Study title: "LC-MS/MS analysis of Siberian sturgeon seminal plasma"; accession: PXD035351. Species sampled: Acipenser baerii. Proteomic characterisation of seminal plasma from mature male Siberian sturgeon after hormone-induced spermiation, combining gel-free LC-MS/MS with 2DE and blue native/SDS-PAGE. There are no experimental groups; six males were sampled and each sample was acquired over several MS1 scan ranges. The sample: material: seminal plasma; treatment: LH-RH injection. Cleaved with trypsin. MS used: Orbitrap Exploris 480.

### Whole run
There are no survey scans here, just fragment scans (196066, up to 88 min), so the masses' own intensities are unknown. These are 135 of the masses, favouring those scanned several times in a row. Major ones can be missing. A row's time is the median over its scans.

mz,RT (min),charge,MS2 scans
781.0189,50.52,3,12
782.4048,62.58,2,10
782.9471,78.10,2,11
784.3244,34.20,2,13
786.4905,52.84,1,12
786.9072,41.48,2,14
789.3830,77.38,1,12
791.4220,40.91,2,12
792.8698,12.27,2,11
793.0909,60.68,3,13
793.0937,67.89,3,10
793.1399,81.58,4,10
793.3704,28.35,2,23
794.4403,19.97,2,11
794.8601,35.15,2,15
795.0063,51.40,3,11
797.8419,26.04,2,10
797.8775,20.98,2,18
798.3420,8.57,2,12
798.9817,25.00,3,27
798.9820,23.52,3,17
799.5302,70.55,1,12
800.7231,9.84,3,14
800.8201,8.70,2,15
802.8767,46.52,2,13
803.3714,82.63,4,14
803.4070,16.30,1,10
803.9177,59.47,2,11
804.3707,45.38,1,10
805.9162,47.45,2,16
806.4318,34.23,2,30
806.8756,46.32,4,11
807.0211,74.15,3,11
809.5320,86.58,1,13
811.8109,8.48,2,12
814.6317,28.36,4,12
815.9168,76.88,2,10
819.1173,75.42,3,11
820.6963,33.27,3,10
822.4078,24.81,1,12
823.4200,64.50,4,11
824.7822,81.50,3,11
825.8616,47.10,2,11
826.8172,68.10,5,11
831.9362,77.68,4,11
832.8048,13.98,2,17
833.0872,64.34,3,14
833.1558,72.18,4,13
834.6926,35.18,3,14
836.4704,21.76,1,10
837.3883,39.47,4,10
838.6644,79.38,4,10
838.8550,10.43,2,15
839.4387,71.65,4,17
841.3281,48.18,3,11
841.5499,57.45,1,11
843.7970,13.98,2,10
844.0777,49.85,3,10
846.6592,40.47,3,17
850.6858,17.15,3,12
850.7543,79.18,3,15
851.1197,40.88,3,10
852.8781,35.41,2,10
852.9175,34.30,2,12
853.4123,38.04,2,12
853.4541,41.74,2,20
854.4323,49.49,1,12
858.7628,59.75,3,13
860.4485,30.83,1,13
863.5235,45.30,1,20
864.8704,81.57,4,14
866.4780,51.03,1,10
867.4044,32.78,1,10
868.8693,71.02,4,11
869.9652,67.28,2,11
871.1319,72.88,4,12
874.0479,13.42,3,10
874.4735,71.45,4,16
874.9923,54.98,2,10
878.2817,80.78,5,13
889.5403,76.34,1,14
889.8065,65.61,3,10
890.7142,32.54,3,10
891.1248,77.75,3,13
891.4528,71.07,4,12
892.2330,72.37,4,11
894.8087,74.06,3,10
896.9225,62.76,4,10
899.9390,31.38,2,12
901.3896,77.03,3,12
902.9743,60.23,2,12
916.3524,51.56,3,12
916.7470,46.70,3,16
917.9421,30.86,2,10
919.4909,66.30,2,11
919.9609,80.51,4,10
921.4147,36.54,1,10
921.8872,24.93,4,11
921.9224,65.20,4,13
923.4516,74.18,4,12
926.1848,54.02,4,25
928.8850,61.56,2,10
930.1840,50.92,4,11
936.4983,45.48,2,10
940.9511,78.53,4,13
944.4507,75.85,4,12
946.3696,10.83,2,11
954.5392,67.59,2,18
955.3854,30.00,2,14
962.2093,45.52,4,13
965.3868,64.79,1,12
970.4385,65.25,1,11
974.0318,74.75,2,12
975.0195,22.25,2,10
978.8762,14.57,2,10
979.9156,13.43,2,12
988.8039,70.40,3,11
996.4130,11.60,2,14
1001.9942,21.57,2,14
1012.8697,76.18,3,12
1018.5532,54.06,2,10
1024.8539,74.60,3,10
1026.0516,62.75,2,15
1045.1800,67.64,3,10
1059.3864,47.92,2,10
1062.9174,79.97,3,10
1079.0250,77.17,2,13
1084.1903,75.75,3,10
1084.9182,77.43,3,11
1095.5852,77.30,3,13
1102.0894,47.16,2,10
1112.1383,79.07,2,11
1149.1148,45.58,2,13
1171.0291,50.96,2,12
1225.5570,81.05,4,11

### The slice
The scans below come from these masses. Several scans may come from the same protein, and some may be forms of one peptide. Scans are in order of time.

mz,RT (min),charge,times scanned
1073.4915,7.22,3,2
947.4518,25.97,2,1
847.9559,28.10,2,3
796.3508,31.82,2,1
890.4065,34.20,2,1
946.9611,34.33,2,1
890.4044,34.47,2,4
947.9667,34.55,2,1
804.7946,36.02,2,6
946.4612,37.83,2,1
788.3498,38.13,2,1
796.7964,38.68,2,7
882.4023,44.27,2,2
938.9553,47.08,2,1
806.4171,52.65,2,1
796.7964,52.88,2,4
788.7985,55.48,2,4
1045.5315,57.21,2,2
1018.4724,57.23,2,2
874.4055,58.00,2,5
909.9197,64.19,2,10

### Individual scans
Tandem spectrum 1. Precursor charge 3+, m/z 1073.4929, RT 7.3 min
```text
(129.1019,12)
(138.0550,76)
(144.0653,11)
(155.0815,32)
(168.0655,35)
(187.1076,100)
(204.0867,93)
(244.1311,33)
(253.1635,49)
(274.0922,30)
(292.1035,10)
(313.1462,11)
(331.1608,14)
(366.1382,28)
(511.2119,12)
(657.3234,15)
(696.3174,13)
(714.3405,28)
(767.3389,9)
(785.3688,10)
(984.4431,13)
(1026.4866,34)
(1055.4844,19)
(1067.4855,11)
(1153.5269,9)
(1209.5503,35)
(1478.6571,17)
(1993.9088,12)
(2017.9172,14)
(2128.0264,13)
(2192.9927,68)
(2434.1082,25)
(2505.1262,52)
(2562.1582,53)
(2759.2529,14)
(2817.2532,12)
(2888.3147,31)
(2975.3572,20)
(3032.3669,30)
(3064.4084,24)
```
Best match: unknown

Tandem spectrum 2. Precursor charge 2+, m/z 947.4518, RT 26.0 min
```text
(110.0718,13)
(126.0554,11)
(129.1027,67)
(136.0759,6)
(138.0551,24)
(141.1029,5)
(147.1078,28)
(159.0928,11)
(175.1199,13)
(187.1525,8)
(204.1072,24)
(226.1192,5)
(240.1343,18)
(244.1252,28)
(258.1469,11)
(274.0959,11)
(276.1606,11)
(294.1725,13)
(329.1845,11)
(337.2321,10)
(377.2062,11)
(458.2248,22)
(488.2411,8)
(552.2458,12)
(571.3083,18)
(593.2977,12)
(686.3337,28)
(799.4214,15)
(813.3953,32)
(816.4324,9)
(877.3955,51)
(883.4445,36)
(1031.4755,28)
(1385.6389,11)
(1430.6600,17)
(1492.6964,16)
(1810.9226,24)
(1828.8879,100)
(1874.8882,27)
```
Best match: KEAELELAMPVEM(+15.99)EEK selected as M+2
Match probability: 85%
Marked peaks:
```text
(110.0718,13) ?
(126.0554,11) ?
(129.1027,67) y1-H2O+
(136.0759,6) ?
(138.0551,24) ?
(141.1029,5) ?
(147.1078,28) ?
(159.0928,11) ?
(175.1199,13) ?
(187.1525,8) ?
(204.1072,24) ?
(226.1192,5) ?
(240.1343,18) b2-H2O+
(244.1252,28) ?
(258.1469,11) b2+
(274.0959,11) ?
(276.1606,11) y2+
(294.1725,13) ?
(329.1845,11) b3+
(337.2321,10) ?
(377.2062,11) ?
(458.2248,22) b4+
(488.2411,8) y4-CH4SO+
(552.2458,12) ?
(571.3083,18) b5+
(593.2977,12) ?
(686.3337,28) ?
(799.4214,15) ?
(813.3953,32) ?
(816.4324,9) ?
(877.3955,51) y7+
(883.4445,36) ?
(1031.4755,28) ?
(1385.6389,11) ?
(1430.6600,17) ?
(1492.6964,16) ?
(1810.9226,24) ?
(1828.8879,100) ?
(1874.8882,27) ?
```

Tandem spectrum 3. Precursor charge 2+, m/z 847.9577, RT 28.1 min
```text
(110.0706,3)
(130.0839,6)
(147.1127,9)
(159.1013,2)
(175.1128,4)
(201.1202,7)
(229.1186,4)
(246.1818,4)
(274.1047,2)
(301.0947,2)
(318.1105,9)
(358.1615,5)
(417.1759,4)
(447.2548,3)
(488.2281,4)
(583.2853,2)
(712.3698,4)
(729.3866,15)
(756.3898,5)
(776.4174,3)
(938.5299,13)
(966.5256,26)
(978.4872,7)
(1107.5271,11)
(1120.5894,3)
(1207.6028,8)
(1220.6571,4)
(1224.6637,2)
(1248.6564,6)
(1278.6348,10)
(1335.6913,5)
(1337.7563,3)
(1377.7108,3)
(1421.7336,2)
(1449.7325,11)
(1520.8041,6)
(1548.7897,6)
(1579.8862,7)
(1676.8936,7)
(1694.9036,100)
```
Best match: DLEIERPIPGQSNVK
Match probability: 99%
Marked peaks:
```text
(110.0706,3) ?
(130.0839,6) y1-NH3+
(147.1127,9) y1+
(159.1013,2) ?
(175.1128,4) ?
(201.1202,7) a2+
(229.1186,4) b2+
(246.1818,4) y2+
(274.1047,2) ?
(301.0947,2) ?
(318.1105,9) ?
(358.1615,5) b3+
(417.1759,4) ?
(447.2548,3) y4+
(488.2281,4) ?
(583.2853,2) int(PGQSNV)
(712.3698,4) y7-NH3+
(729.3866,15) y7+
(756.3898,5) b6+
(776.4174,3) ?
(938.5299,13) a8+
(966.5256,26) b8+
(978.4872,7) ?
(1107.5271,11) ?
(1120.5894,3) b10+
(1207.6028,8) ?
(1220.6571,4) a11+
(1224.6637,2) y11+
(1248.6564,6) b11+
(1278.6348,10) ?
(1335.6913,5) b12+
(1337.7563,3) y12+
(1377.7108,3) ?
(1421.7336,2) a13+
(1449.7325,11) b13+
(1520.8041,6) a14+
(1548.7897,6) b14+
(1579.8862,7) y14+
(1676.8936,7) ?
(1694.9036,100) precursor+
```

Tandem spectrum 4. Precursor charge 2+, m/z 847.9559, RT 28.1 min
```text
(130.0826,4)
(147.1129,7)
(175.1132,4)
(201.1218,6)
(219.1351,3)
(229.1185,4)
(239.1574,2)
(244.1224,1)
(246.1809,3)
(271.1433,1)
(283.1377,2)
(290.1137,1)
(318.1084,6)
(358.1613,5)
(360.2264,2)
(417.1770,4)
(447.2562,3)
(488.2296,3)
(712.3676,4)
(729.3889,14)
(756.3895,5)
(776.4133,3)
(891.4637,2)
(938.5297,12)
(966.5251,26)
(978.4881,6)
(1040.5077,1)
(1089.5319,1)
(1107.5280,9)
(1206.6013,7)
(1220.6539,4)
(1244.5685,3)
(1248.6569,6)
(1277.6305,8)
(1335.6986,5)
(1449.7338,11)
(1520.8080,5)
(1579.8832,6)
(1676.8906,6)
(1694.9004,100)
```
Same precursor as scan 3 and at about the same time. Shared peaks include that scan's b11+, b12+, b13+, y1+, y2+, y4+, y7+ and y14+.
Best match: DLEIERPIPGQSNVK
Match probability: 99%
Marked peaks:
```text
(130.0826,4) ?
(147.1129,7) y1+
(175.1132,4) ?
(201.1218,6) a2+
(219.1351,3) ?
(229.1185,4) b2+
(239.1574,2) ?
(244.1224,1) ?
(246.1809,3) y2+
(271.1433,1) ?
(283.1377,2) int(PGQ)
(290.1137,1) ?
(318.1084,6) ?
(358.1613,5) b3+
(360.2264,2) y3+
(417.1770,4) ?
(447.2562,3) y4+
(488.2296,3) ?
(712.3676,4) y7-NH3+
(729.3889,14) y7+
(756.3895,5) b6+
(776.4133,3) ?
(891.4637,2) ?
(938.5297,12) a8+
(966.5251,26) b8+
(978.4881,6) ?
(1040.5077,1) ?
(1089.5319,1) ?
(1107.5280,9) ?
(1206.6013,7) ?
(1220.6539,4) ?
(1244.5685,3) ?
(1248.6569,6) b11+
(1277.6305,8) ?
(1335.6986,5) b12+
(1449.7338,11) b13+
(1520.8080,5) ?
(1579.8832,6) y14+
(1676.8906,6) ?
(1694.9004,100) precursor+
```

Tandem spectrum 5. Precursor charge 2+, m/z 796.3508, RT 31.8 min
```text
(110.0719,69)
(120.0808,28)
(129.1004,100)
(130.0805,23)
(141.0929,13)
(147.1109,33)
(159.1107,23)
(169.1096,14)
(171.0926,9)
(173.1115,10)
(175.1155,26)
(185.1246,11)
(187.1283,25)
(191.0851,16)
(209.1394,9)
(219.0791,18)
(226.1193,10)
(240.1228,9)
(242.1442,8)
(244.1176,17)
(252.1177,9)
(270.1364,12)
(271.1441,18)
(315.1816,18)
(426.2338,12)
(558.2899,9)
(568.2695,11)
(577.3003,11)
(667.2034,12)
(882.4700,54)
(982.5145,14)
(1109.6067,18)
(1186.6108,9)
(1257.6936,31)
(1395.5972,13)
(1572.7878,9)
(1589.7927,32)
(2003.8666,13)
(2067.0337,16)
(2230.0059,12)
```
Best match: M(+15.99)ADC(+45.99)GGLPQVDQPAK
Match probability: 85%
Marked peaks:
```text
(110.0719,69) ?
(120.0808,28) ?
(129.1004,100) ?
(130.0805,23) ?
(141.0929,13) ?
(147.1109,33) y1+
(159.1107,23) ?
(169.1096,14) ?
(171.0926,9) ?
(173.1115,10) ?
(175.1155,26) ?
(185.1246,11) ?
(187.1283,25) ?
(191.0851,16) a2+
(209.1394,9) ?
(219.0791,18) b2+
(226.1193,10) ?
(240.1228,9) ?
(242.1442,8) ?
(244.1176,17) ?
(252.1177,9) ?
(270.1364,12) ?
(271.1441,18) ?
(315.1816,18) ?
(426.2338,12) y4-NH3+
(558.2899,9) y5+
(568.2695,11) int(PQVDQ)
(577.3003,11) ?
(667.2034,12) ?
(882.4700,54) y8+
(982.5145,14) ?
(1109.6067,18) y11+
(1186.6108,9) ?
(1257.6936,31) ?
(1395.5972,13) ?
(1572.7878,9) ?
(1589.7927,32) ?
(2003.8666,13) ?
(2067.0337,16) ?
(2230.0059,12) ?
```

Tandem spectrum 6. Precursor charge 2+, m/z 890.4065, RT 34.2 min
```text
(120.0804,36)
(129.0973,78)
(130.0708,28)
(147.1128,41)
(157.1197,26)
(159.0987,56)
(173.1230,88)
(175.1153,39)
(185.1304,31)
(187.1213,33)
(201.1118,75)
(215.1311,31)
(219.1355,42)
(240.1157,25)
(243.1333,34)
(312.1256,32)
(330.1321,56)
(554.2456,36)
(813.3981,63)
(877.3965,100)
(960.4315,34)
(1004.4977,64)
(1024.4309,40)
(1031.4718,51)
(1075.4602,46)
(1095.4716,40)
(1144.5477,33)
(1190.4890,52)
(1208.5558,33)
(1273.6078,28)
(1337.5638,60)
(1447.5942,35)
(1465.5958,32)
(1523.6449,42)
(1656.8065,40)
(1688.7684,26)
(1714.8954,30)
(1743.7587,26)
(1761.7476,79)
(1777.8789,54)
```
Best match: EAELELAM(+15.99)PVEM(+15.99)EEK
Match probability: 90%
Marked peaks:
```text
(120.0804,36) ?
(129.0973,78) ?
(130.0708,28) ?
(147.1128,41) y1+
(157.1197,26) ?
(159.0987,56) ?
(173.1230,88) ?
(175.1153,39) ?
(185.1304,31) ?
(187.1213,33) ?
(201.1118,75) ?
(215.1311,31) ?
(219.1355,42) ?
(240.1157,25) ?
(243.1333,34) ?
(312.1256,32) ?
(330.1321,56) b3+
(554.2456,36) b5-H2O+
(813.3981,63) y7-CH4SO+
(877.3965,100) y7+
(960.4315,34) y8-CH4SO+
(1004.4977,64) ?
(1024.4309,40) y8+
(1031.4718,51) y9-CH4SO+
(1075.4602,46) ?
(1095.4716,40) y9+
(1144.5477,33) ?
(1190.4890,52) ?
(1208.5558,33) y10+
(1273.6078,28) ?
(1337.5638,60) ?
(1447.5942,35) ?
(1465.5958,32) ?
(1523.6449,42) ?
(1656.8065,40) ?
(1688.7684,26) ?
(1714.8954,30) ?
(1743.7587,26) ?
(1761.7476,79) ?
(1777.8789,54) ?
```

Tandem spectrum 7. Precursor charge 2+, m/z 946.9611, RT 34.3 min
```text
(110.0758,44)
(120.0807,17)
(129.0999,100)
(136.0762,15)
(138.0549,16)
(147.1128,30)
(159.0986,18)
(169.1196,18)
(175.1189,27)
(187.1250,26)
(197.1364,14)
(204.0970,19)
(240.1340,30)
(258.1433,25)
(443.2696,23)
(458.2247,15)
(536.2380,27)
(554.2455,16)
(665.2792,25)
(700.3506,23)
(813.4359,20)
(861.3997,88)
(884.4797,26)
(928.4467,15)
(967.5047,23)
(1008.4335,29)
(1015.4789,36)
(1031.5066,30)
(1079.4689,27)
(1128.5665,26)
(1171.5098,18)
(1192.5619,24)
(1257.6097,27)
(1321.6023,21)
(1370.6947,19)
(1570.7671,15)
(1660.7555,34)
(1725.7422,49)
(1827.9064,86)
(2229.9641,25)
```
Best match: KEAELELAM(+15.99)PVEMEEK selected as M+1
Match probability: 99%
Marked peaks:
```text
(110.0758,44) ?
(120.0807,17) ?
(129.0999,100) ?
(136.0762,15) ?
(138.0549,16) ?
(147.1128,30) y1+
(159.0986,18) ?
(169.1196,18) ?
(175.1189,27) ?
(187.1250,26) ?
(197.1364,14) ?
(204.0970,19) ?
(240.1340,30) b2-H2O+
(258.1433,25) b2+
(443.2696,23) ?
(458.2247,15) b4+
(536.2380,27) y4+
(554.2455,16) ?
(665.2792,25) y5+
(700.3506,23) b6+
(813.4359,20) b7+
(861.3997,88) y7+
(884.4797,26) b8+
(928.4467,15) ?
(967.5047,23) b9-CH4SO+
(1008.4335,29) y8+
(1015.4789,36) y9-CH4SO+
(1031.5066,30) b9+
(1079.4689,27) y9+
(1128.5665,26) b10+
(1171.5098,18) ?
(1192.5619,24) y10+
(1257.6097,27) y11-CH4SO+
(1321.6023,21) y11+
(1370.6947,19) y12-CH4SO+
(1570.7671,15) y14-CH4SO+
(1660.7555,34) ?
(1725.7422,49) ?
(1827.9064,86) ?
(2229.9641,25) ?
```

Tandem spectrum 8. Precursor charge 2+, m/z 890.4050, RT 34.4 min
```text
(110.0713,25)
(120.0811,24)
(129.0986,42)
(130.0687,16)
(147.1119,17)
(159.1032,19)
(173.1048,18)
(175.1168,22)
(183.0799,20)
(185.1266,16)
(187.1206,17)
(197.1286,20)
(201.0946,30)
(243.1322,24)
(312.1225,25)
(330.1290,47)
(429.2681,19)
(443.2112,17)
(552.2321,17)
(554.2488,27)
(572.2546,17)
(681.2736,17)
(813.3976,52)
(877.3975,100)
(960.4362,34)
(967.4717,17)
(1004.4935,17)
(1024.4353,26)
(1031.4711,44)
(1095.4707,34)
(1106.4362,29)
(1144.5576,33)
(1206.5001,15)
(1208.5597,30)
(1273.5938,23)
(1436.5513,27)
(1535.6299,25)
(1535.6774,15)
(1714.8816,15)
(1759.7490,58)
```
Same precursor as scan 6 and at about the same time. The peaks in common include that scan's b3+, y1+, y7+, y8+, y9+ and y10+.
Best match: EAELELAM(+15.99)PVEM(+15.99)EEK
Match probability: 99%
Marked peaks:
```text
(110.0713,25) ?
(120.0811,24) ?
(129.0986,42) ?
(130.0687,16) ?
(147.1119,17) y1+
(159.1032,19) ?
(173.1048,18) ?
(175.1168,22) ?
(183.0799,20) b2-H2O+
(185.1266,16) ?
(187.1206,17) ?
(197.1286,20) ?
(201.0946,30) ?
(243.1322,24) ?
(312.1225,25) b3-H2O+
(330.1290,47) b3+
(429.2681,19) ?
(443.2112,17) b4+
(552.2321,17) y4+
(554.2488,27) b5-H2O+
(572.2546,17) b5+
(681.2736,17) y5+
(813.3976,52) y7-CH4SO+
(877.3975,100) y7+
(960.4362,34) y8-CH4SO+
(967.4717,17) ?
(1004.4935,17) ?
(1024.4353,26) y8+
(1031.4711,44) y9-CH4SO+
(1095.4707,34) y9+
(1106.4362,29) ?
(1144.5576,33) y10-CH4SO+
(1206.5001,15) ?
(1208.5597,30) y10+
(1273.5938,23) y11-CH4SO+
(1436.5513,27) ?
(1535.6299,25) ?
(1535.6774,15) ?
(1714.8816,15) ?
(1759.7490,58) ?
```

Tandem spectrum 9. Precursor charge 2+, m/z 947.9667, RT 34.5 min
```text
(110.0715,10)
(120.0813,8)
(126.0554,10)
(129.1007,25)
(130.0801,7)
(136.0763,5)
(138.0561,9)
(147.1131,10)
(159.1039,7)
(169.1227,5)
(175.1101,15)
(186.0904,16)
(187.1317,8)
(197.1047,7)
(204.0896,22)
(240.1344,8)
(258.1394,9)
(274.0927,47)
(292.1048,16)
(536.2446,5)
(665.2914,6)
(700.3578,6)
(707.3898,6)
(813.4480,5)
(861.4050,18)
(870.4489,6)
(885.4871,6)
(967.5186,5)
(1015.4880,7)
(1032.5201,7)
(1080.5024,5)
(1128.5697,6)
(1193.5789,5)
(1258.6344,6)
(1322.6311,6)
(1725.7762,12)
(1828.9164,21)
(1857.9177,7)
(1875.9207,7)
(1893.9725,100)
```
Best match: KEAELELAM(+15.99)PVEMEEK selected as M+3
Match probability: 90%
Marked peaks:
```text
(110.0715,10) ?
(120.0813,8) ?
(126.0554,10) ?
(129.1007,25) ?
(130.0801,7) ?
(136.0763,5) ?
(138.0561,9) ?
(147.1131,10) y1+
(159.1039,7) ?
(169.1227,5) ?
(175.1101,15) ?
(186.0904,16) ?
(187.1317,8) ?
(197.1047,7) ?
(204.0896,22) ?
(240.1344,8) b2-H2O+
(258.1394,9) ?
(274.0927,47) ?
(292.1048,16) ?
(536.2446,5) y4+
(665.2914,6) y5+
(700.3578,6) b6+
(707.3898,6) ?
(813.4480,5) b7+
(861.4050,18) y7+
(870.4489,6) ?
(885.4871,6) ?
(967.5186,5) b9-CH4SO+
(1015.4880,7) y9-CH4SO+
(1032.5201,7) ?
(1080.5024,5) ?
(1128.5697,6) b10+
(1193.5789,5) ?
(1258.6344,6) ?
(1322.6311,6) ?
(1725.7762,12) ?
(1828.9164,21) ?
(1857.9177,7) ?
(1875.9207,7) ?
(1893.9725,100) ?
```

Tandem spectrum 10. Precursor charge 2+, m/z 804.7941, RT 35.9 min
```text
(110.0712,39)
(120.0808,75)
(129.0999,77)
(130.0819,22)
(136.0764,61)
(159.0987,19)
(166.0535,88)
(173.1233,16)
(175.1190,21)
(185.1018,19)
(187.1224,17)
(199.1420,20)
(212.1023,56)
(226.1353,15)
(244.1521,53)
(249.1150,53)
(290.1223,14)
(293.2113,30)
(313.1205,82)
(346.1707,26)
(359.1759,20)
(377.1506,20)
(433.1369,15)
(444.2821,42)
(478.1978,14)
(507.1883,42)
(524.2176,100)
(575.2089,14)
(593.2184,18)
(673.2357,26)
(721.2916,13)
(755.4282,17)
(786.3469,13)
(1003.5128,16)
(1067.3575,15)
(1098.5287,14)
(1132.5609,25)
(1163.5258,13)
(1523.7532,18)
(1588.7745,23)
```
Best match: M(+15.99)TQTDQTNC(+45.99)PNFM(+15.99)
Match probability: 99%
Marked peaks:
```text
(110.0712,39) ?
(120.0808,75) imm. F
(129.0999,77) ?
(130.0819,22) ?
(136.0764,61) ?
(159.0987,19) ?
(166.0535,88) y1+
(173.1233,16) ?
(175.1190,21) ?
(185.1018,19) ?
(187.1224,17) ?
(199.1420,20) ?
(212.1023,56) ?
(226.1353,15) ?
(244.1521,53) ?
(249.1150,53) ?
(290.1223,14) ?
(293.2113,30) ?
(313.1205,82) y2+
(346.1707,26) ?
(359.1759,20) ?
(377.1506,20) b3+
(433.1369,15) ?
(444.2821,42) ?
(478.1978,14) b4+
(507.1883,42) y4-NH3+
(524.2176,100) y4+
(575.2089,14) b5-H2O+
(593.2184,18) b5+
(673.2357,26) ?
(721.2916,13) b6+
(755.4282,17) ?
(786.3469,13) ?
(1003.5128,16) ?
(1067.3575,15) b9-H2O+
(1098.5287,14) ?
(1132.5609,25) ?
(1163.5258,13) ?
(1523.7532,18) ?
(1588.7745,23) ?
```

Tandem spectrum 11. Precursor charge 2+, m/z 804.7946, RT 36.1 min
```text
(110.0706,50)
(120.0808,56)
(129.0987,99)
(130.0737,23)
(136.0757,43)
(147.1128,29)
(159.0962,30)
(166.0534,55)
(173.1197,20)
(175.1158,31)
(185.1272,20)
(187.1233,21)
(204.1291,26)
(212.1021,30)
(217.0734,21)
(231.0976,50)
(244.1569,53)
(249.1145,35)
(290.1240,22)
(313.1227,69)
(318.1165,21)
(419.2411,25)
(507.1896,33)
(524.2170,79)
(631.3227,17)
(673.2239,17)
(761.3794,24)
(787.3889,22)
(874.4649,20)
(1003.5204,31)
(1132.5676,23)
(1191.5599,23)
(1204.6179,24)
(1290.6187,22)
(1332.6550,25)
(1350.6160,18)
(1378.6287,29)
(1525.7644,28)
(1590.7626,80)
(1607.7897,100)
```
The same precursor as scan 10 and at about the same time. Shared peaks include scan 10's y1+, y2+ and y4+.
Best match: M(+15.99)TQTDQTNC(+45.99)PNFM(+15.99)
Match probability: 90%
Marked peaks:
```text
(110.0706,50) ?
(120.0808,56) imm. F
(129.0987,99) ?
(130.0737,23) ?
(136.0757,43) ?
(147.1128,29) ?
(159.0962,30) ?
(166.0534,55) y1+
(173.1197,20) ?
(175.1158,31) ?
(185.1272,20) ?
(187.1233,21) ?
(204.1291,26) ?
(212.1021,30) ?
(217.0734,21) ?
(231.0976,50) ?
(244.1569,53) ?
(249.1145,35) ?
(290.1240,22) ?
(313.1227,69) y2+
(318.1165,21) ?
(419.2411,25) ?
(507.1896,33) y4-NH3+
(524.2170,79) y4+
(631.3227,17) ?
(673.2239,17) y5+
(761.3794,24) ?
(787.3889,22) ?
(874.4649,20) ?
(1003.5204,31) ?
(1132.5676,23) ?
(1191.5599,23) ?
(1204.6179,24) ?
(1290.6187,22) ?
(1332.6550,25) ?
(1350.6160,18) ?
(1378.6287,29) ?
(1525.7644,28) ?
(1590.7626,80) ?
(1607.7897,100) ?
```

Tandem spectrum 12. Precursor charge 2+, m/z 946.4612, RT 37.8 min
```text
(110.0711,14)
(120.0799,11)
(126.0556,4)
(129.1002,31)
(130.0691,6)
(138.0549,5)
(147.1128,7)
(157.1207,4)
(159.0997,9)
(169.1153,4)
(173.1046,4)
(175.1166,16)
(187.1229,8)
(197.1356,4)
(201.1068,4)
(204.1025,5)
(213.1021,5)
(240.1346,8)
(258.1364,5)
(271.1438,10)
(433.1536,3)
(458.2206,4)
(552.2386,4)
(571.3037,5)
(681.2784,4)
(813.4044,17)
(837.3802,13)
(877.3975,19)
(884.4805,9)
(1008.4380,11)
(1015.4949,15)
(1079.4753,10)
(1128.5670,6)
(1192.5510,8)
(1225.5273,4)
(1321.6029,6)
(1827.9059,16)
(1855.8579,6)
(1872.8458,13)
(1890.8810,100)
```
Against scan 8, this peptide measures about 112.11 Da heavier. The peaks in common include scan 8's y1+, y4+, y5+ and y7+.
Best match: KEAELELAMPVEM(+15.99)EEK
Match probability: 99%
Marked peaks:
```text
(110.0711,14) ?
(120.0799,11) ?
(126.0556,4) ?
(129.1002,31) ?
(130.0691,6) ?
(138.0549,5) ?
(147.1128,7) y1+
(157.1207,4) ?
(159.0997,9) ?
(169.1153,4) ?
(173.1046,4) ?
(175.1166,16) ?
(187.1229,8) ?
(197.1356,4) ?
(201.1068,4) ?
(204.1025,5) ?
(213.1021,5) ?
(240.1346,8) b2-H2O+
(258.1364,5) ?
(271.1438,10) ?
(433.1536,3) ?
(458.2206,4) b4+
(552.2386,4) y4+
(571.3037,5) b5+
(681.2784,4) y5+
(813.4044,17) y7-CH4SO+
(837.3802,13) ?
(877.3975,19) y7+
(884.4805,9) b8+
(1008.4380,11) y8+
(1015.4949,15) b9+
(1079.4753,10) y9+
(1128.5670,6) y10-CH4SO+
(1192.5510,8) y10+
(1225.5273,4) ?
(1321.6029,6) y11+
(1827.9059,16) ?
(1855.8579,6) ?
(1872.8458,13) ?
(1890.8810,100) ?
```

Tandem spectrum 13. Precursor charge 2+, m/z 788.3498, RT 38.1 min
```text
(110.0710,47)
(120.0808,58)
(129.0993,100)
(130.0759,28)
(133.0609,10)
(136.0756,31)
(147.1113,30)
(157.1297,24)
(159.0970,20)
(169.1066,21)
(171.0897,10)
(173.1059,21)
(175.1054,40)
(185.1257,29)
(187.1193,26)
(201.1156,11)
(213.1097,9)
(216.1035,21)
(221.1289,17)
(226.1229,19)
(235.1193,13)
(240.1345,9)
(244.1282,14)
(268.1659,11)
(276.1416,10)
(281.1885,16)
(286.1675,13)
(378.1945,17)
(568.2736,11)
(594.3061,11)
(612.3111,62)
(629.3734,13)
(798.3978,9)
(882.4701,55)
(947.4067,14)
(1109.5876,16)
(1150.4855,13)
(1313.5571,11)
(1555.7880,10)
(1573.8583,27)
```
Relative to scan 5, the neutral mass is about 16.00 Da lighter. Shared peaks include scan 5's y1+, y8+ and y11+.
Best match: MADC(+45.99)GGLPQVDQPAK
Match probability: 60%
Marked peaks:
```text
(110.0710,47) ?
(120.0808,58) ?
(129.0993,100) ?
(130.0759,28) ?
(133.0609,10) ?
(136.0756,31) ?
(147.1113,30) y1+
(157.1297,24) ?
(159.0970,20) ?
(169.1066,21) ?
(171.0897,10) ?
(173.1059,21) ?
(175.1054,40) ?
(185.1257,29) ?
(187.1193,26) ?
(201.1156,11) ?
(213.1097,9) ?
(216.1035,21) ?
(221.1289,17) ?
(226.1229,19) ?
(235.1193,13) ?
(240.1345,9) ?
(244.1282,14) ?
(268.1659,11) ?
(276.1416,10) ?
(281.1885,16) ?
(286.1675,13) ?
(378.1945,17) ?
(568.2736,11) ?
(594.3061,11) ?
(612.3111,62) ?
(629.3734,13) ?
(798.3978,9) ?
(882.4701,55) y8+
(947.4067,14) ?
(1109.5876,16) y11+
(1150.4855,13) ?
(1313.5571,11) ?
(1555.7880,10) ?
(1573.8583,27) ?
```

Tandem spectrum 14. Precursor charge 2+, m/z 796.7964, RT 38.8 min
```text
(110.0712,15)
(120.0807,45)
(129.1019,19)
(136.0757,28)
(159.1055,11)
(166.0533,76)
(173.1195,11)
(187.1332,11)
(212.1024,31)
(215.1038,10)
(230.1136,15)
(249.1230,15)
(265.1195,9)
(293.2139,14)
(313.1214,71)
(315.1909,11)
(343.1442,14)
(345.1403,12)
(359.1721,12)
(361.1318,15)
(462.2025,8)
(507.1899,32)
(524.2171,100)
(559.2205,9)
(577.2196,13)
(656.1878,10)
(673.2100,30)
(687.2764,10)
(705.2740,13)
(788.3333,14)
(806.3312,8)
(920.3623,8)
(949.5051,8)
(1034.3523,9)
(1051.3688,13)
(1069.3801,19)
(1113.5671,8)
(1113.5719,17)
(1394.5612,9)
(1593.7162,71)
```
Against scan 10, this peptide measures about 16.00 Da lighter. Shared peaks include that scan's y1+, y2+ and y4+. Moved by the same mass: scan 10's b4+ to 462.20, b5+ to 577.22.
Best match: MTQTDQTNC(+45.99)PNFM(+15.99)
Match probability: 99%
Marked peaks:
```text
(110.0712,15) ?
(120.0807,45) imm. F
(129.1019,19) ?
(136.0757,28) ?
(159.1055,11) ?
(166.0533,76) y1+
(173.1195,11) ?
(187.1332,11) ?
(212.1024,31) int(PN)
(215.1038,10) ?
(230.1136,15) int(TQ)
(249.1230,15) y2-CH4SO+
(265.1195,9) ?
(293.2139,14) ?
(313.1214,71) y2+
(315.1909,11) ?
(343.1442,14) b3-H2O+
(345.1403,12) int(QTD)
(359.1721,12) int(PNF)
(361.1318,15) ?
(462.2025,8) b4+
(507.1899,32) y4-NH3+
(524.2171,100) y4+
(559.2205,9) b5-H2O+
(577.2196,13) b5+
(656.1878,10) y5-NH3+
(673.2100,30) y5+
(687.2764,10) b6-H2O+
(705.2740,13) b6+
(788.3333,14) b7-H2O+
(806.3312,8) b7+
(920.3623,8) b8+
(949.5051,8) ?
(1034.3523,9) ?
(1051.3688,13) b9-H2O+
(1069.3801,19) b9+
(1113.5671,8) ?
(1113.5719,17) ?
(1394.5612,9) ?
(1593.7162,71) ?
```

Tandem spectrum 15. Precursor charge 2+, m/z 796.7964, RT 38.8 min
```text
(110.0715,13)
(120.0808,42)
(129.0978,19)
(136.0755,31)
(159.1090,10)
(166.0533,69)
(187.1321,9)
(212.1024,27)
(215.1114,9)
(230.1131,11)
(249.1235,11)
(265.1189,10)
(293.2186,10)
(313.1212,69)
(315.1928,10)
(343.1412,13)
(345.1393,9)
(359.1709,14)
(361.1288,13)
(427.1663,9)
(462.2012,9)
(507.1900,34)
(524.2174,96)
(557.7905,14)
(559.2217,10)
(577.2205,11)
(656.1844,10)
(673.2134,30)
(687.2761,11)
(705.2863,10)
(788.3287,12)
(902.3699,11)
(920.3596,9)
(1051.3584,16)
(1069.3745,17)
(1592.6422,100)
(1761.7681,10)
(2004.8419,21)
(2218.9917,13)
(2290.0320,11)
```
The same precursor as scan 14 and at about the same time. Shared peaks include that scan's b4+, b6+, b9+, y1+, y2+, y4+ and y5+.
Best match: MTQTDQTNC(+45.99)PNFM(+15.99)
Match probability: 99%
Marked peaks:
```text
(110.0715,13) ?
(120.0808,42) imm. F
(129.0978,19) ?
(136.0755,31) ?
(159.1090,10) ?
(166.0533,69) y1+
(187.1321,9) ?
(212.1024,27) int(PN)
(215.1114,9) ?
(230.1131,11) int(TQ)
(249.1235,11) y2-CH4SO+
(265.1189,10) ?
(293.2186,10) ?
(313.1212,69) y2+
(315.1928,10) ?
(343.1412,13) b3-H2O+
(345.1393,9) int(QTD)
(359.1709,14) int(PNF)
(361.1288,13) ?
(427.1663,9) y3+
(462.2012,9) b4+
(507.1900,34) y4-NH3+
(524.2174,96) y4+
(557.7905,14) ?
(559.2217,10) b5-H2O+
(577.2205,11) ?
(656.1844,10) y5-NH3+
(673.2134,30) y5+
(687.2761,11) b6-H2O+
(705.2863,10) b6+
(788.3287,12) b7-H2O+
(902.3699,11) b8-H2O+
(920.3596,9) ?
(1051.3584,16) b9-H2O+
(1069.3745,17) b9+
(1592.6422,100) ?
(1761.7681,10) ?
(2004.8419,21) ?
(2218.9917,13) ?
(2290.0320,11) ?
```

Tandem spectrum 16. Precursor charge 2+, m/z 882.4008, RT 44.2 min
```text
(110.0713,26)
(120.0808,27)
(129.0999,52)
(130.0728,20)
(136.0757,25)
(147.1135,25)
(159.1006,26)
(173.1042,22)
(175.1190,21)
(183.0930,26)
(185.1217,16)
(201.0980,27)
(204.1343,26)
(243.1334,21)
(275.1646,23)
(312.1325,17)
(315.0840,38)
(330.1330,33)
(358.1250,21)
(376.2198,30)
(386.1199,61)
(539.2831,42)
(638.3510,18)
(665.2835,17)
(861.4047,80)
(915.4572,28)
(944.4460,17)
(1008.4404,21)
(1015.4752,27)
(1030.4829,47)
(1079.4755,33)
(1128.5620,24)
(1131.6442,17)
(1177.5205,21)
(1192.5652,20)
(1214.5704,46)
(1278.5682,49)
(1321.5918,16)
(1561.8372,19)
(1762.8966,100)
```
Best match: EADAVTM(+15.99)DGGYVYTAGK
Match probability: 90%
Marked peaks:
```text
(110.0713,26) ?
(120.0808,27) ?
(129.0999,52) ?
(130.0728,20) ?
(136.0757,25) imm. Y
(147.1135,25) y1+
(159.1006,26) ?
(173.1042,22) ?
(175.1190,21) ?
(183.0930,26) ?
(185.1217,16) ?
(201.0980,27) ?
(204.1343,26) y2+
(243.1334,21) ?
(275.1646,23) ?
(312.1325,17) ?
(315.0840,38) ?
(330.1330,33) ?
(358.1250,21) ?
(376.2198,30) y4+
(386.1199,61) ?
(539.2831,42) y5+
(638.3510,18) y6+
(665.2835,17) ?
(861.4047,80) ?
(915.4572,28) y9+
(944.4460,17) ?
(1008.4404,21) ?
(1015.4752,27) ?
(1030.4829,47) y10+
(1079.4755,33) ?
(1128.5620,24) ?
(1131.6442,17) ?
(1177.5205,21) y11+
(1192.5652,20) ?
(1214.5704,46) y12-CH4SO+
(1278.5682,49) y12+
(1321.5918,16) ?
(1561.8372,19) ?
(1762.8966,100) ?
```

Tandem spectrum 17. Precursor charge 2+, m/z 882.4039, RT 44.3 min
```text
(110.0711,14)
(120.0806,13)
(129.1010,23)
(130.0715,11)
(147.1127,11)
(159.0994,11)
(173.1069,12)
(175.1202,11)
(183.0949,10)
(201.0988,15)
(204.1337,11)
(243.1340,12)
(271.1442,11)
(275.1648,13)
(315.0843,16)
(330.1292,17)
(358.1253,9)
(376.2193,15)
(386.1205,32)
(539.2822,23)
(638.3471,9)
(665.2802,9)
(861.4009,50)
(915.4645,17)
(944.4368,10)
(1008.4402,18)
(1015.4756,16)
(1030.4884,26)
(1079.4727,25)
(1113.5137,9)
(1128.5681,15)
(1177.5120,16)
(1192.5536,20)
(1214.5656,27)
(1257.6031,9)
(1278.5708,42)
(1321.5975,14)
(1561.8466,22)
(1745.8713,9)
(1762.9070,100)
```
Relative to scan 8, this peptide measures about 16.00 Da lighter. The peaks in common include scan 8's b3+ and y1+. Shifted by that mass: scan 8's y5+ to 665.28, y7+ to 861.40, y8+ to 1008.44, y9+ to 1079.47, y10+ to 1192.55.
Best match: EAELELAM(+15.99)PVEMEEK
Match probability: 75%
Marked peaks:
```text
(110.0711,14) ?
(120.0806,13) ?
(129.1010,23) y1-H2O+
(130.0715,11) ?
(147.1127,11) y1+
(159.0994,11) ?
(173.1069,12) ?
(175.1202,11) ?
(183.0949,10) ?
(201.0988,15) ?
(204.1337,11) ?
(243.1340,12) ?
(271.1442,11) ?
(275.1648,13) ?
(315.0843,16) ?
(330.1292,17) b3+
(358.1253,9) ?
(376.2193,15) ?
(386.1205,32) ?
(539.2822,23) ?
(638.3471,9) ?
(665.2802,9) y5+
(861.4009,50) y7+
(915.4645,17) ?
(944.4368,10) y8-CH4SO+
(1008.4402,18) y8+
(1015.4756,16) y9-CH4SO+
(1030.4884,26) ?
(1079.4727,25) y9+
(1113.5137,9) ?
(1128.5681,15) ?
(1177.5120,16) ?
(1192.5536,20) y10+
(1214.5656,27) ?
(1257.6031,9) y11-CH4SO+
(1278.5708,42) ?
(1321.5975,14) y11+
(1561.8466,22) ?
(1745.8713,9) ?
(1762.9070,100) ?
```

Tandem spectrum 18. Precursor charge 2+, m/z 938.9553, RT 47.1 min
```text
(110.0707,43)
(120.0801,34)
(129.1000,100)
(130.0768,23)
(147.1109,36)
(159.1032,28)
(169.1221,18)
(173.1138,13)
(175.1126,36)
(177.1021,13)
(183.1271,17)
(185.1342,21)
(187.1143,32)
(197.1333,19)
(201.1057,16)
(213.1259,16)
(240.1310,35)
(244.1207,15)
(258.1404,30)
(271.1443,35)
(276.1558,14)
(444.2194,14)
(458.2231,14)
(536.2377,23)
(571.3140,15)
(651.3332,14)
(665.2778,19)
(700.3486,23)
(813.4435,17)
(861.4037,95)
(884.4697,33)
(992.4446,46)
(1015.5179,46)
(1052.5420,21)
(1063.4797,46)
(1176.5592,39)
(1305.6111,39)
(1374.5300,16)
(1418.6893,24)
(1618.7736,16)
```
Best match: KEAELELAMPVEMEEK selected as M+1
Match probability: 99%
Marked peaks:
```text
(110.0707,43) ?
(120.0801,34) ?
(129.1000,100) ?
(130.0768,23) ?
(147.1109,36) y1+
(159.1032,28) ?
(169.1221,18) ?
(173.1138,13) ?
(175.1126,36) ?
(177.1021,13) ?
(183.1271,17) ?
(185.1342,21) ?
(187.1143,32) ?
(197.1333,19) ?
(201.1057,16) ?
(213.1259,16) ?
(240.1310,35) b2-H2O+
(244.1207,15) ?
(258.1404,30) b2+
(271.1443,35) ?
(276.1558,14) y2+
(444.2194,14) ?
(458.2231,14) b4+
(536.2377,23) y4+
(571.3140,15) b5+
(651.3332,14) ?
(665.2778,19) y5+
(700.3486,23) b6+
(813.4435,17) b7+
(861.4037,95) y7+
(884.4697,33) b8+
(992.4446,46) y8+
(1015.5179,46) b9+
(1052.5420,21) ?
(1063.4797,46) y9+
(1176.5592,39) y10+
(1305.6111,39) y11+
(1374.5300,16) ?
(1418.6893,24) y12+
(1618.7736,16) y14+
```

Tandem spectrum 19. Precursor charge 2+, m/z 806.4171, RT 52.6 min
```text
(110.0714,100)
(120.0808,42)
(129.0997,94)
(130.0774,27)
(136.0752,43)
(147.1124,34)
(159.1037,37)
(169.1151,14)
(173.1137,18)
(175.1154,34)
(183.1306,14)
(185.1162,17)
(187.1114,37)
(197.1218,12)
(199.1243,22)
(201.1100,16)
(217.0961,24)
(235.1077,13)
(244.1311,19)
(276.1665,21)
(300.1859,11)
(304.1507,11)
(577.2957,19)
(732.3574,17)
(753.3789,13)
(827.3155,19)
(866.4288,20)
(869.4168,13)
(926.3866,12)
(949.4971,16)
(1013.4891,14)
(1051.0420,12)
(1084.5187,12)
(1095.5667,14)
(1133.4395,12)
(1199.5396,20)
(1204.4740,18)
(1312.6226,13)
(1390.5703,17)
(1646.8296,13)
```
Best match: SVILDAFSSTSEEVK
Match probability: 90%
Marked peaks:
```text
(110.0714,100) ?
(120.0808,42) imm. F
(129.0997,94) ?
(130.0774,27) ?
(136.0752,43) ?
(147.1124,34) y1+
(159.1037,37) ?
(169.1151,14) ?
(173.1137,18) ?
(175.1154,34) ?
(183.1306,14) ?
(185.1162,17) ?
(187.1114,37) b2+
(197.1218,12) ?
(199.1243,22) ?
(201.1100,16) ?
(217.0961,24) ?
(235.1077,13) ?
(244.1311,19) ?
(276.1665,21) ?
(300.1859,11) b3+
(304.1507,11) ?
(577.2957,19) ?
(732.3574,17) ?
(753.3789,13) ?
(827.3155,19) ?
(866.4288,20) ?
(869.4168,13) ?
(926.3866,12) ?
(949.4971,16) ?
(1013.4891,14) y9+
(1051.0420,12) ?
(1084.5187,12) y10+
(1095.5667,14) ?
(1133.4395,12) ?
(1199.5396,20) y11+
(1204.4740,18) ?
(1312.6226,13) y12+
(1390.5703,17) ?
(1646.8296,13) ?
```

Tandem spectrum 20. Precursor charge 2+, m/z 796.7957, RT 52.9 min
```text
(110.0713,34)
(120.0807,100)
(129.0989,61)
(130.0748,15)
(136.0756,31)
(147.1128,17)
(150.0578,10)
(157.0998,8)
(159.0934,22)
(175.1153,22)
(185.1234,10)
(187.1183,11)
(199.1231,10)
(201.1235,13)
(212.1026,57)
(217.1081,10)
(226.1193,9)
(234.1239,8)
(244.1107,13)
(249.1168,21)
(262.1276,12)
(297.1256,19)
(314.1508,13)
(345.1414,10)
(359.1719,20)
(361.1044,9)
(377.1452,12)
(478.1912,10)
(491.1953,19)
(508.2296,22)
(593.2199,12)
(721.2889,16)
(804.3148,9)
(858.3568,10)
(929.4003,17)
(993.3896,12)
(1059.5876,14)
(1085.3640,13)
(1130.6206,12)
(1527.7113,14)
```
Relative to scan 10, this peptide measures about 16.00 Da lighter. Recurring here: that scan's b3+, b4+, b5+ and b6+. Shifted by that mass: that scan's y1+ to 150.06, y2+ to 297.13, y4+ to 508.23.
Best match: M(+15.99)TQTDQTNC(+45.99)PNFM
Match probability: 99%
Marked peaks:
```text
(110.0713,34) ?
(120.0807,100) imm. F
(129.0989,61) ?
(130.0748,15) ?
(136.0756,31) ?
(147.1128,17) ?
(150.0578,10) y1+
(157.0998,8) ?
(159.0934,22) ?
(175.1153,22) ?
(185.1234,10) ?
(187.1183,11) ?
(199.1231,10) ?
(201.1235,13) ?
(212.1026,57) ?
(217.1081,10) ?
(226.1193,9) ?
(234.1239,8) ?
(244.1107,13) ?
(249.1168,21) ?
(262.1276,12) ?
(297.1256,19) y2+
(314.1508,13) ?
(345.1414,10) int(QTD)
(359.1719,20) int(PNF)
(361.1044,9) ?
(377.1452,12) b3+
(478.1912,10) b4+
(491.1953,19) y4-NH3+
(508.2296,22) y4+
(593.2199,12) b5+
(721.2889,16) b6+
(804.3148,9) b7-H2O+
(858.3568,10) ?
(929.4003,17) ?
(993.3896,12) ?
(1059.5876,14) ?
(1085.3640,13) b9+
(1130.6206,12) ?
(1527.7113,14) ?
```

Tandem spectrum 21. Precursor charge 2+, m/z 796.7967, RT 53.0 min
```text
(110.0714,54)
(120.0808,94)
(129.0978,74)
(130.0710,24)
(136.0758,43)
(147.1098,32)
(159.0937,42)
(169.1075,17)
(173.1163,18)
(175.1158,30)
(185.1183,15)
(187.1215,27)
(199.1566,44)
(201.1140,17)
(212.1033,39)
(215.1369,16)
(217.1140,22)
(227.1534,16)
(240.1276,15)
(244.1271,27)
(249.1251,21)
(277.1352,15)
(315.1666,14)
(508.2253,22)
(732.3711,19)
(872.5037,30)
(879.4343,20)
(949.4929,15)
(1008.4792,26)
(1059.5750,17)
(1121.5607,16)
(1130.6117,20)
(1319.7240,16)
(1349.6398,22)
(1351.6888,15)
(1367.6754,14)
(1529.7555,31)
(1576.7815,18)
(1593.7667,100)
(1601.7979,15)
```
Best match: M(+15.99)TQTDQTNC(+45.99)PNFM
Match probability: 60%
Marked peaks:
```text
(110.0714,54) ?
(120.0808,94) imm. F
(129.0978,74) ?
(130.0710,24) ?
(136.0758,43) ?
(147.1098,32) ?
(159.0937,42) ?
(169.1075,17) ?
(173.1163,18) ?
(175.1158,30) ?
(185.1183,15) ?
(187.1215,27) ?
(199.1566,44) ?
(201.1140,17) ?
(212.1033,39) ?
(215.1369,16) ?
(217.1140,22) ?
(227.1534,16) ?
(240.1276,15) ?
(244.1271,27) ?
(249.1251,21) ?
(277.1352,15) ?
(315.1666,14) ?
(508.2253,22) y4+
(732.3711,19) ?
(872.5037,30) ?
(879.4343,20) ?
(949.4929,15) ?
(1008.4792,26) ?
(1059.5750,17) ?
(1121.5607,16) ?
(1130.6117,20) ?
(1319.7240,16) ?
(1349.6398,22) ?
(1351.6888,15) ?
(1367.6754,14) ?
(1529.7555,31) ?
(1576.7815,18) ?
(1593.7667,100) ?
(1601.7979,15) ?
```

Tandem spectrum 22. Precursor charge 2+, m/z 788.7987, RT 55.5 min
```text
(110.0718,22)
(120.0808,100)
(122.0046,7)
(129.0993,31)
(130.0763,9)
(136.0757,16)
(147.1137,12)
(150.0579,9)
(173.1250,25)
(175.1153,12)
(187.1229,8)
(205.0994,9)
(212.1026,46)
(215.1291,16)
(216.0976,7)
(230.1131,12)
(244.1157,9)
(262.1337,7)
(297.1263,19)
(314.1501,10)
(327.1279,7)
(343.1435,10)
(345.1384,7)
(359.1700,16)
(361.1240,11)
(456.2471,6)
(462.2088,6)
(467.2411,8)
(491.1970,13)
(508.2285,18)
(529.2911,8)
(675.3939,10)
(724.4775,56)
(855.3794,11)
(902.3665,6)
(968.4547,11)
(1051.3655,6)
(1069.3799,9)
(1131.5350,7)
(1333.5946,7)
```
Compared with scan 20, this peptide measures about 15.99 Da lighter. Shared peaks include that scan's y1+, y2+ and y4+. Moved by the same mass: scan 20's b4+ to 462.21, b9+ to 1069.38.
Best match: MTQTDQTNC(+45.99)PNFM
Match probability: 90%
Marked peaks:
```text
(110.0718,22) ?
(120.0808,100) imm. F
(122.0046,7) ?
(129.0993,31) ?
(130.0763,9) ?
(136.0757,16) ?
(147.1137,12) ?
(150.0579,9) y1+
(173.1250,25) ?
(175.1153,12) ?
(187.1229,8) ?
(205.0994,9) a2+
(212.1026,46) ?
(215.1291,16) ?
(216.0976,7) ?
(230.1131,12) ?
(244.1157,9) ?
(262.1337,7) ?
(297.1263,19) y2+
(314.1501,10) ?
(327.1279,7) ?
(343.1435,10) b3-H2O+
(345.1384,7) ?
(359.1700,16) int(PNF)
(361.1240,11) ?
(456.2471,6) ?
(462.2088,6) b4+
(467.2411,8) ?
(491.1970,13) y4-NH3+
(508.2285,18) y4+
(529.2911,8) ?
(675.3939,10) ?
(724.4775,56) ?
(855.3794,11) ?
(902.3665,6) b8-H2O+
(968.4547,11) ?
(1051.3655,6) b9-H2O+
(1069.3799,9) b9+
(1131.5350,7) ?
(1333.5946,7) ?
```

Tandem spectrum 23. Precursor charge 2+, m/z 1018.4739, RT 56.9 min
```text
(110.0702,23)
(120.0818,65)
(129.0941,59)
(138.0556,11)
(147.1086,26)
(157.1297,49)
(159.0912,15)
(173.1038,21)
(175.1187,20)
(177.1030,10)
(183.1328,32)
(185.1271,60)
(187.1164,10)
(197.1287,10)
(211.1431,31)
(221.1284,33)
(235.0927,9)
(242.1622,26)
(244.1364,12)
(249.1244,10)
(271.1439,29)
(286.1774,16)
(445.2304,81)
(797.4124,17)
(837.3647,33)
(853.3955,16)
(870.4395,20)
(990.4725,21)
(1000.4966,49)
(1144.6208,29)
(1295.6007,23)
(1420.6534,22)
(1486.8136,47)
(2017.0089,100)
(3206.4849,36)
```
Best match: unassigned

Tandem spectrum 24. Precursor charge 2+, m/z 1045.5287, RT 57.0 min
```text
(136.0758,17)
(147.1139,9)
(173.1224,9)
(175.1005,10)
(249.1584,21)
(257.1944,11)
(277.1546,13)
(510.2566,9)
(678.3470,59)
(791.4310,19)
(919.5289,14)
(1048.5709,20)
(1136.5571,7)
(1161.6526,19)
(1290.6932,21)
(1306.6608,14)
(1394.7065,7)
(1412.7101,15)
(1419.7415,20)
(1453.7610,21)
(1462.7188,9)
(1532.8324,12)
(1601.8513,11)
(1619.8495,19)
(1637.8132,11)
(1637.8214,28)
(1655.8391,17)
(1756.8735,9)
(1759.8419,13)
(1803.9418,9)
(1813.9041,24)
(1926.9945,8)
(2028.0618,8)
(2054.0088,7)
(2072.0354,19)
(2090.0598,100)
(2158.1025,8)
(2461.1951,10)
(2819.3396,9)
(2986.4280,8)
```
Best match: YLGTWYEIEKLPACFEK
Match probability: 70%
Marked peaks:
```text
(136.0758,17) imm. Y
(147.1139,9) y1+
(173.1224,9) ?
(175.1005,10) ?
(249.1584,21) a2+
(257.1944,11) ?
(277.1546,13) b2+
(510.2566,9) ?
(678.3470,59) ?
(791.4310,19) ?
(919.5289,14) ?
(1048.5709,20) ?
(1136.5571,7) ?
(1161.6526,19) ?
(1290.6932,21) ?
(1306.6608,14) y11+
(1394.7065,7) ?
(1412.7101,15) ?
(1419.7415,20) ?
(1453.7610,21) ?
(1462.7188,9) ?
(1532.8324,12) ?
(1601.8513,11) ?
(1619.8495,19) ?
(1637.8132,11) y13-H2O+
(1637.8214,28) ?
(1655.8391,17) y13+
(1756.8735,9) y14+
(1759.8419,13) ?
(1803.9418,9) ?
(1813.9041,24) y15+
(1926.9945,8) y16+
(2028.0618,8) ?
(2054.0088,7) ?
(2072.0354,19) ?
(2090.0598,100) ?
(2158.1025,8) ?
(2461.1951,10) ?
(2819.3396,9) ?
(2986.4280,8) ?
```

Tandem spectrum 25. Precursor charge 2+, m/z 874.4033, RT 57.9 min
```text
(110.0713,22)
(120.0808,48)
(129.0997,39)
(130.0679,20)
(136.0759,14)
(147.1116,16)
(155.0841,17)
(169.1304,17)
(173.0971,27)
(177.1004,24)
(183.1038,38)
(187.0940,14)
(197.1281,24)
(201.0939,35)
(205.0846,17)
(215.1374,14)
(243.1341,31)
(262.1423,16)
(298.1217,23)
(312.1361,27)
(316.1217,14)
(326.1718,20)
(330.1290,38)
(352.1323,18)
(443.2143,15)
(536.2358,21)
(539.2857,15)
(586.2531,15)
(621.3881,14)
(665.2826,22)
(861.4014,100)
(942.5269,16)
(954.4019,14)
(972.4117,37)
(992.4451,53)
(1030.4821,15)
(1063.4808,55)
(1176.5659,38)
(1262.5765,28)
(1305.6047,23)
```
Against scan 8, this peptide measures about 32.00 Da lighter. The peaks in common include that scan's b3+, b4+ and y1+. Moved by the same mass: that scan's y8+ to 992.45, y9+ to 1063.48, y10+ to 1176.57.
Best match: EAELELAMPVEMEEK
Match probability: 90%
Marked peaks:
```text
(110.0713,22) ?
(120.0808,48) ?
(129.0997,39) ?
(130.0679,20) ?
(136.0759,14) ?
(147.1116,16) y1+
(155.0841,17) ?
(169.1304,17) ?
(173.0971,27) ?
(177.1004,24) ?
(183.1038,38) ?
(187.0940,14) ?
(197.1281,24) ?
(201.0939,35) ?
(205.0846,17) ?
(215.1374,14) ?
(243.1341,31) ?
(262.1423,16) ?
(298.1217,23) ?
(312.1361,27) ?
(316.1217,14) ?
(326.1718,20) int(PVE)
(330.1290,38) b3+
(352.1323,18) ?
(443.2143,15) b4+
(536.2358,21) y4+
(539.2857,15) ?
(586.2531,15) int(PVEME)
(621.3881,14) ?
(665.2826,22) y5+
(861.4014,100) y7+
(942.5269,16) ?
(954.4019,14) ?
(972.4117,37) ?
(992.4451,53) y8+
(1030.4821,15) ?
(1063.4808,55) y9+
(1176.5659,38) y10+
(1262.5765,28) ?
(1305.6047,23) y11+
```

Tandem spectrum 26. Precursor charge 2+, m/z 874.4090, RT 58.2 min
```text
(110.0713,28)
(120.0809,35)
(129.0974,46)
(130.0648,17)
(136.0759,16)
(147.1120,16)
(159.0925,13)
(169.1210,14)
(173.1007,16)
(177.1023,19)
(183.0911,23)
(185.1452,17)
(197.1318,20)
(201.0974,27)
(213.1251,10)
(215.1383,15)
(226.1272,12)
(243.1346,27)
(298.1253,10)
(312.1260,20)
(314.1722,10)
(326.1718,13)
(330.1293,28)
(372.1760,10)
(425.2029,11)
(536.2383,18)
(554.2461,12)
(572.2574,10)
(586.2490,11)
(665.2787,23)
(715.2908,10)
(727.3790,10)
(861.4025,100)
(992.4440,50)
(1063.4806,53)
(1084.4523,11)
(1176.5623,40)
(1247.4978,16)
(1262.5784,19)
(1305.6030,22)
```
The same precursor as scan 25 and at about the same time. Recurring here: that scan's y1+, y4+, y5+, y7+, y8+, y9+, y10+ and y11+.
Best match: EAELELAMPVEMEEK
Match probability: 99%
Marked peaks:
```text
(110.0713,28) ?
(120.0809,35) ?
(129.0974,46) ?
(130.0648,17) ?
(136.0759,16) ?
(147.1120,16) y1+
(159.0925,13) ?
(169.1210,14) ?
(173.1007,16) ?
(177.1023,19) ?
(183.0911,23) ?
(185.1452,17) ?
(197.1318,20) ?
(201.0974,27) ?
(213.1251,10) ?
(215.1383,15) int(EL-CO)
(226.1272,12) ?
(243.1346,27) int(EL)
(298.1253,10) ?
(312.1260,20) ?
(314.1722,10) int(AEL)
(326.1718,13) int(PVE)
(330.1293,28) b3+
(372.1760,10) int(ELE)
(425.2029,11) b4-H2O+
(536.2383,18) y4+
(554.2461,12) b5-H2O+
(572.2574,10) b5+
(586.2490,11) ?
(665.2787,23) y5+
(715.2908,10) ?
(727.3790,10) ?
(861.4025,100) y7+
(992.4440,50) y8+
(1063.4806,53) y9+
(1084.4523,11) ?
(1176.5623,40) y10+
(1247.4978,16) ?
(1262.5784,19) ?
(1305.6030,22) y11+
```

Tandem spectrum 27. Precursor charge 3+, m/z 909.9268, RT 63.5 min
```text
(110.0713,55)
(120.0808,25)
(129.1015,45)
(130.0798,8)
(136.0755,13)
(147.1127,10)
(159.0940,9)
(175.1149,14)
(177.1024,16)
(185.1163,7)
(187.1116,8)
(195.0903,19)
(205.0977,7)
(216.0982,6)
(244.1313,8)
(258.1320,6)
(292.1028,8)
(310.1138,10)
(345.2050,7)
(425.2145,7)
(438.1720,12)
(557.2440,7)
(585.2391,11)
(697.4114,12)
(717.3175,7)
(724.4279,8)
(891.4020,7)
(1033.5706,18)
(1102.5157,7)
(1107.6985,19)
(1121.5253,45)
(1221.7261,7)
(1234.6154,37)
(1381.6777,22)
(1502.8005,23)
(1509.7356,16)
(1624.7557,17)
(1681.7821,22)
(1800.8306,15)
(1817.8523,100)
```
Best match: none found

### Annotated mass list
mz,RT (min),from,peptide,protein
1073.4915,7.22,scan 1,unknown,-
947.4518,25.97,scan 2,KEAELELAMPVEM(+15.99)EEK selected as M+2,Sodium/potassium-transporting ATPase subunit beta-2 (A0A444UU74)
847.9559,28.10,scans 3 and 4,DLEIERPIPGQSNVK,Protein NDRG2 (A0A662YXI8)
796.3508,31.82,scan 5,M(+15.99)ADC(+45.99)GGLPQVDQPAK,Protein NDRG2 (A0A662YXI8)
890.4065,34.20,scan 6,EAELELAM(+15.99)PVEM(+15.99)EEK,Sodium/potassium-transporting ATPase subunit beta-2 (A0A444UU74)
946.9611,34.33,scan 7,KEAELELAM(+15.99)PVEMEEK selected as M+1,Sodium/potassium-transporting ATPase subunit beta-2 (A0A444UU74)
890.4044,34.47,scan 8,EAELELAM(+15.99)PVEM(+15.99)EEK,Sodium/potassium-transporting ATPase subunit beta-2 (A0A444UU74)
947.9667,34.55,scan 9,KEAELELAM(+15.99)PVEMEEK selected as M+3,Sodium/potassium-transporting ATPase subunit beta-2 (A0A444UU74)
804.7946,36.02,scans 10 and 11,M(+15.99)TQTDQTNC(+45.99)PNFM(+15.99),APOD
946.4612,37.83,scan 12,KEAELELAMPVEM(+15.99)EEK,Sodium/potassium-transporting ATPase subunit beta-2 (A0A444UU74)
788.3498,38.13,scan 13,MADC(+45.99)GGLPQVDQPAK (uncertain),"Protein NDRG2 (A0A662YXI8), if the peptide is right"
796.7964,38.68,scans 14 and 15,MTQTDQTNC(+45.99)PNFM(+15.99),APOD
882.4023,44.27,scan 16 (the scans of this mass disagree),EADAVTM(+15.99)DGGYVYTAGK,Transferrin-like domain-containing protein (A0A662YXR3)
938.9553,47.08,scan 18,KEAELELAMPVEMEEK selected as M+1,Sodium/potassium-transporting ATPase subunit beta-2 (A0A444UU74)
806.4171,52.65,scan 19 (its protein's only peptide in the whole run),SVILDAFSSTSEEVK,Cullin-associated NEDD8-dissociated protein 1 (A0A662YQ46) (rests on one peptide)
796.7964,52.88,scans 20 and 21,M(+15.99)TQTDQTNC(+45.99)PNFM,APOD
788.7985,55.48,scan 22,MTQTDQTNC(+45.99)PNFM,APOD
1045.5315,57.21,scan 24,YLGTWYEIEKLPACFEK (uncertain),"APOD, if the peptide is right"
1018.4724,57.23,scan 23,unknown,-
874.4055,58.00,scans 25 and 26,EAELELAMPVEMEEK,Sodium/potassium-transporting ATPase subunit beta-2 (A0A444UU74)
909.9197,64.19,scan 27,unknown,-

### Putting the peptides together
- Scans 2, 6, 7, 8, 9, 12, 18, 25 and 26: 2 peptides of Sodium/potassium-transporting ATPase subunit beta-2 (EOD39_20877, A0A444UU74, Acipenser ruthenus). These scans cover residues 276-291 of its 498 residues. Scan 17 may belong here too.
- Scans 3, 4 and 5: 2 peptides of Protein NDRG2 (EOD39_9108, A0A662YXI8, Acipenser ruthenus). These scans cover residues 200-214 and 251-265 of its 366 residues. Scan 13 may belong here too.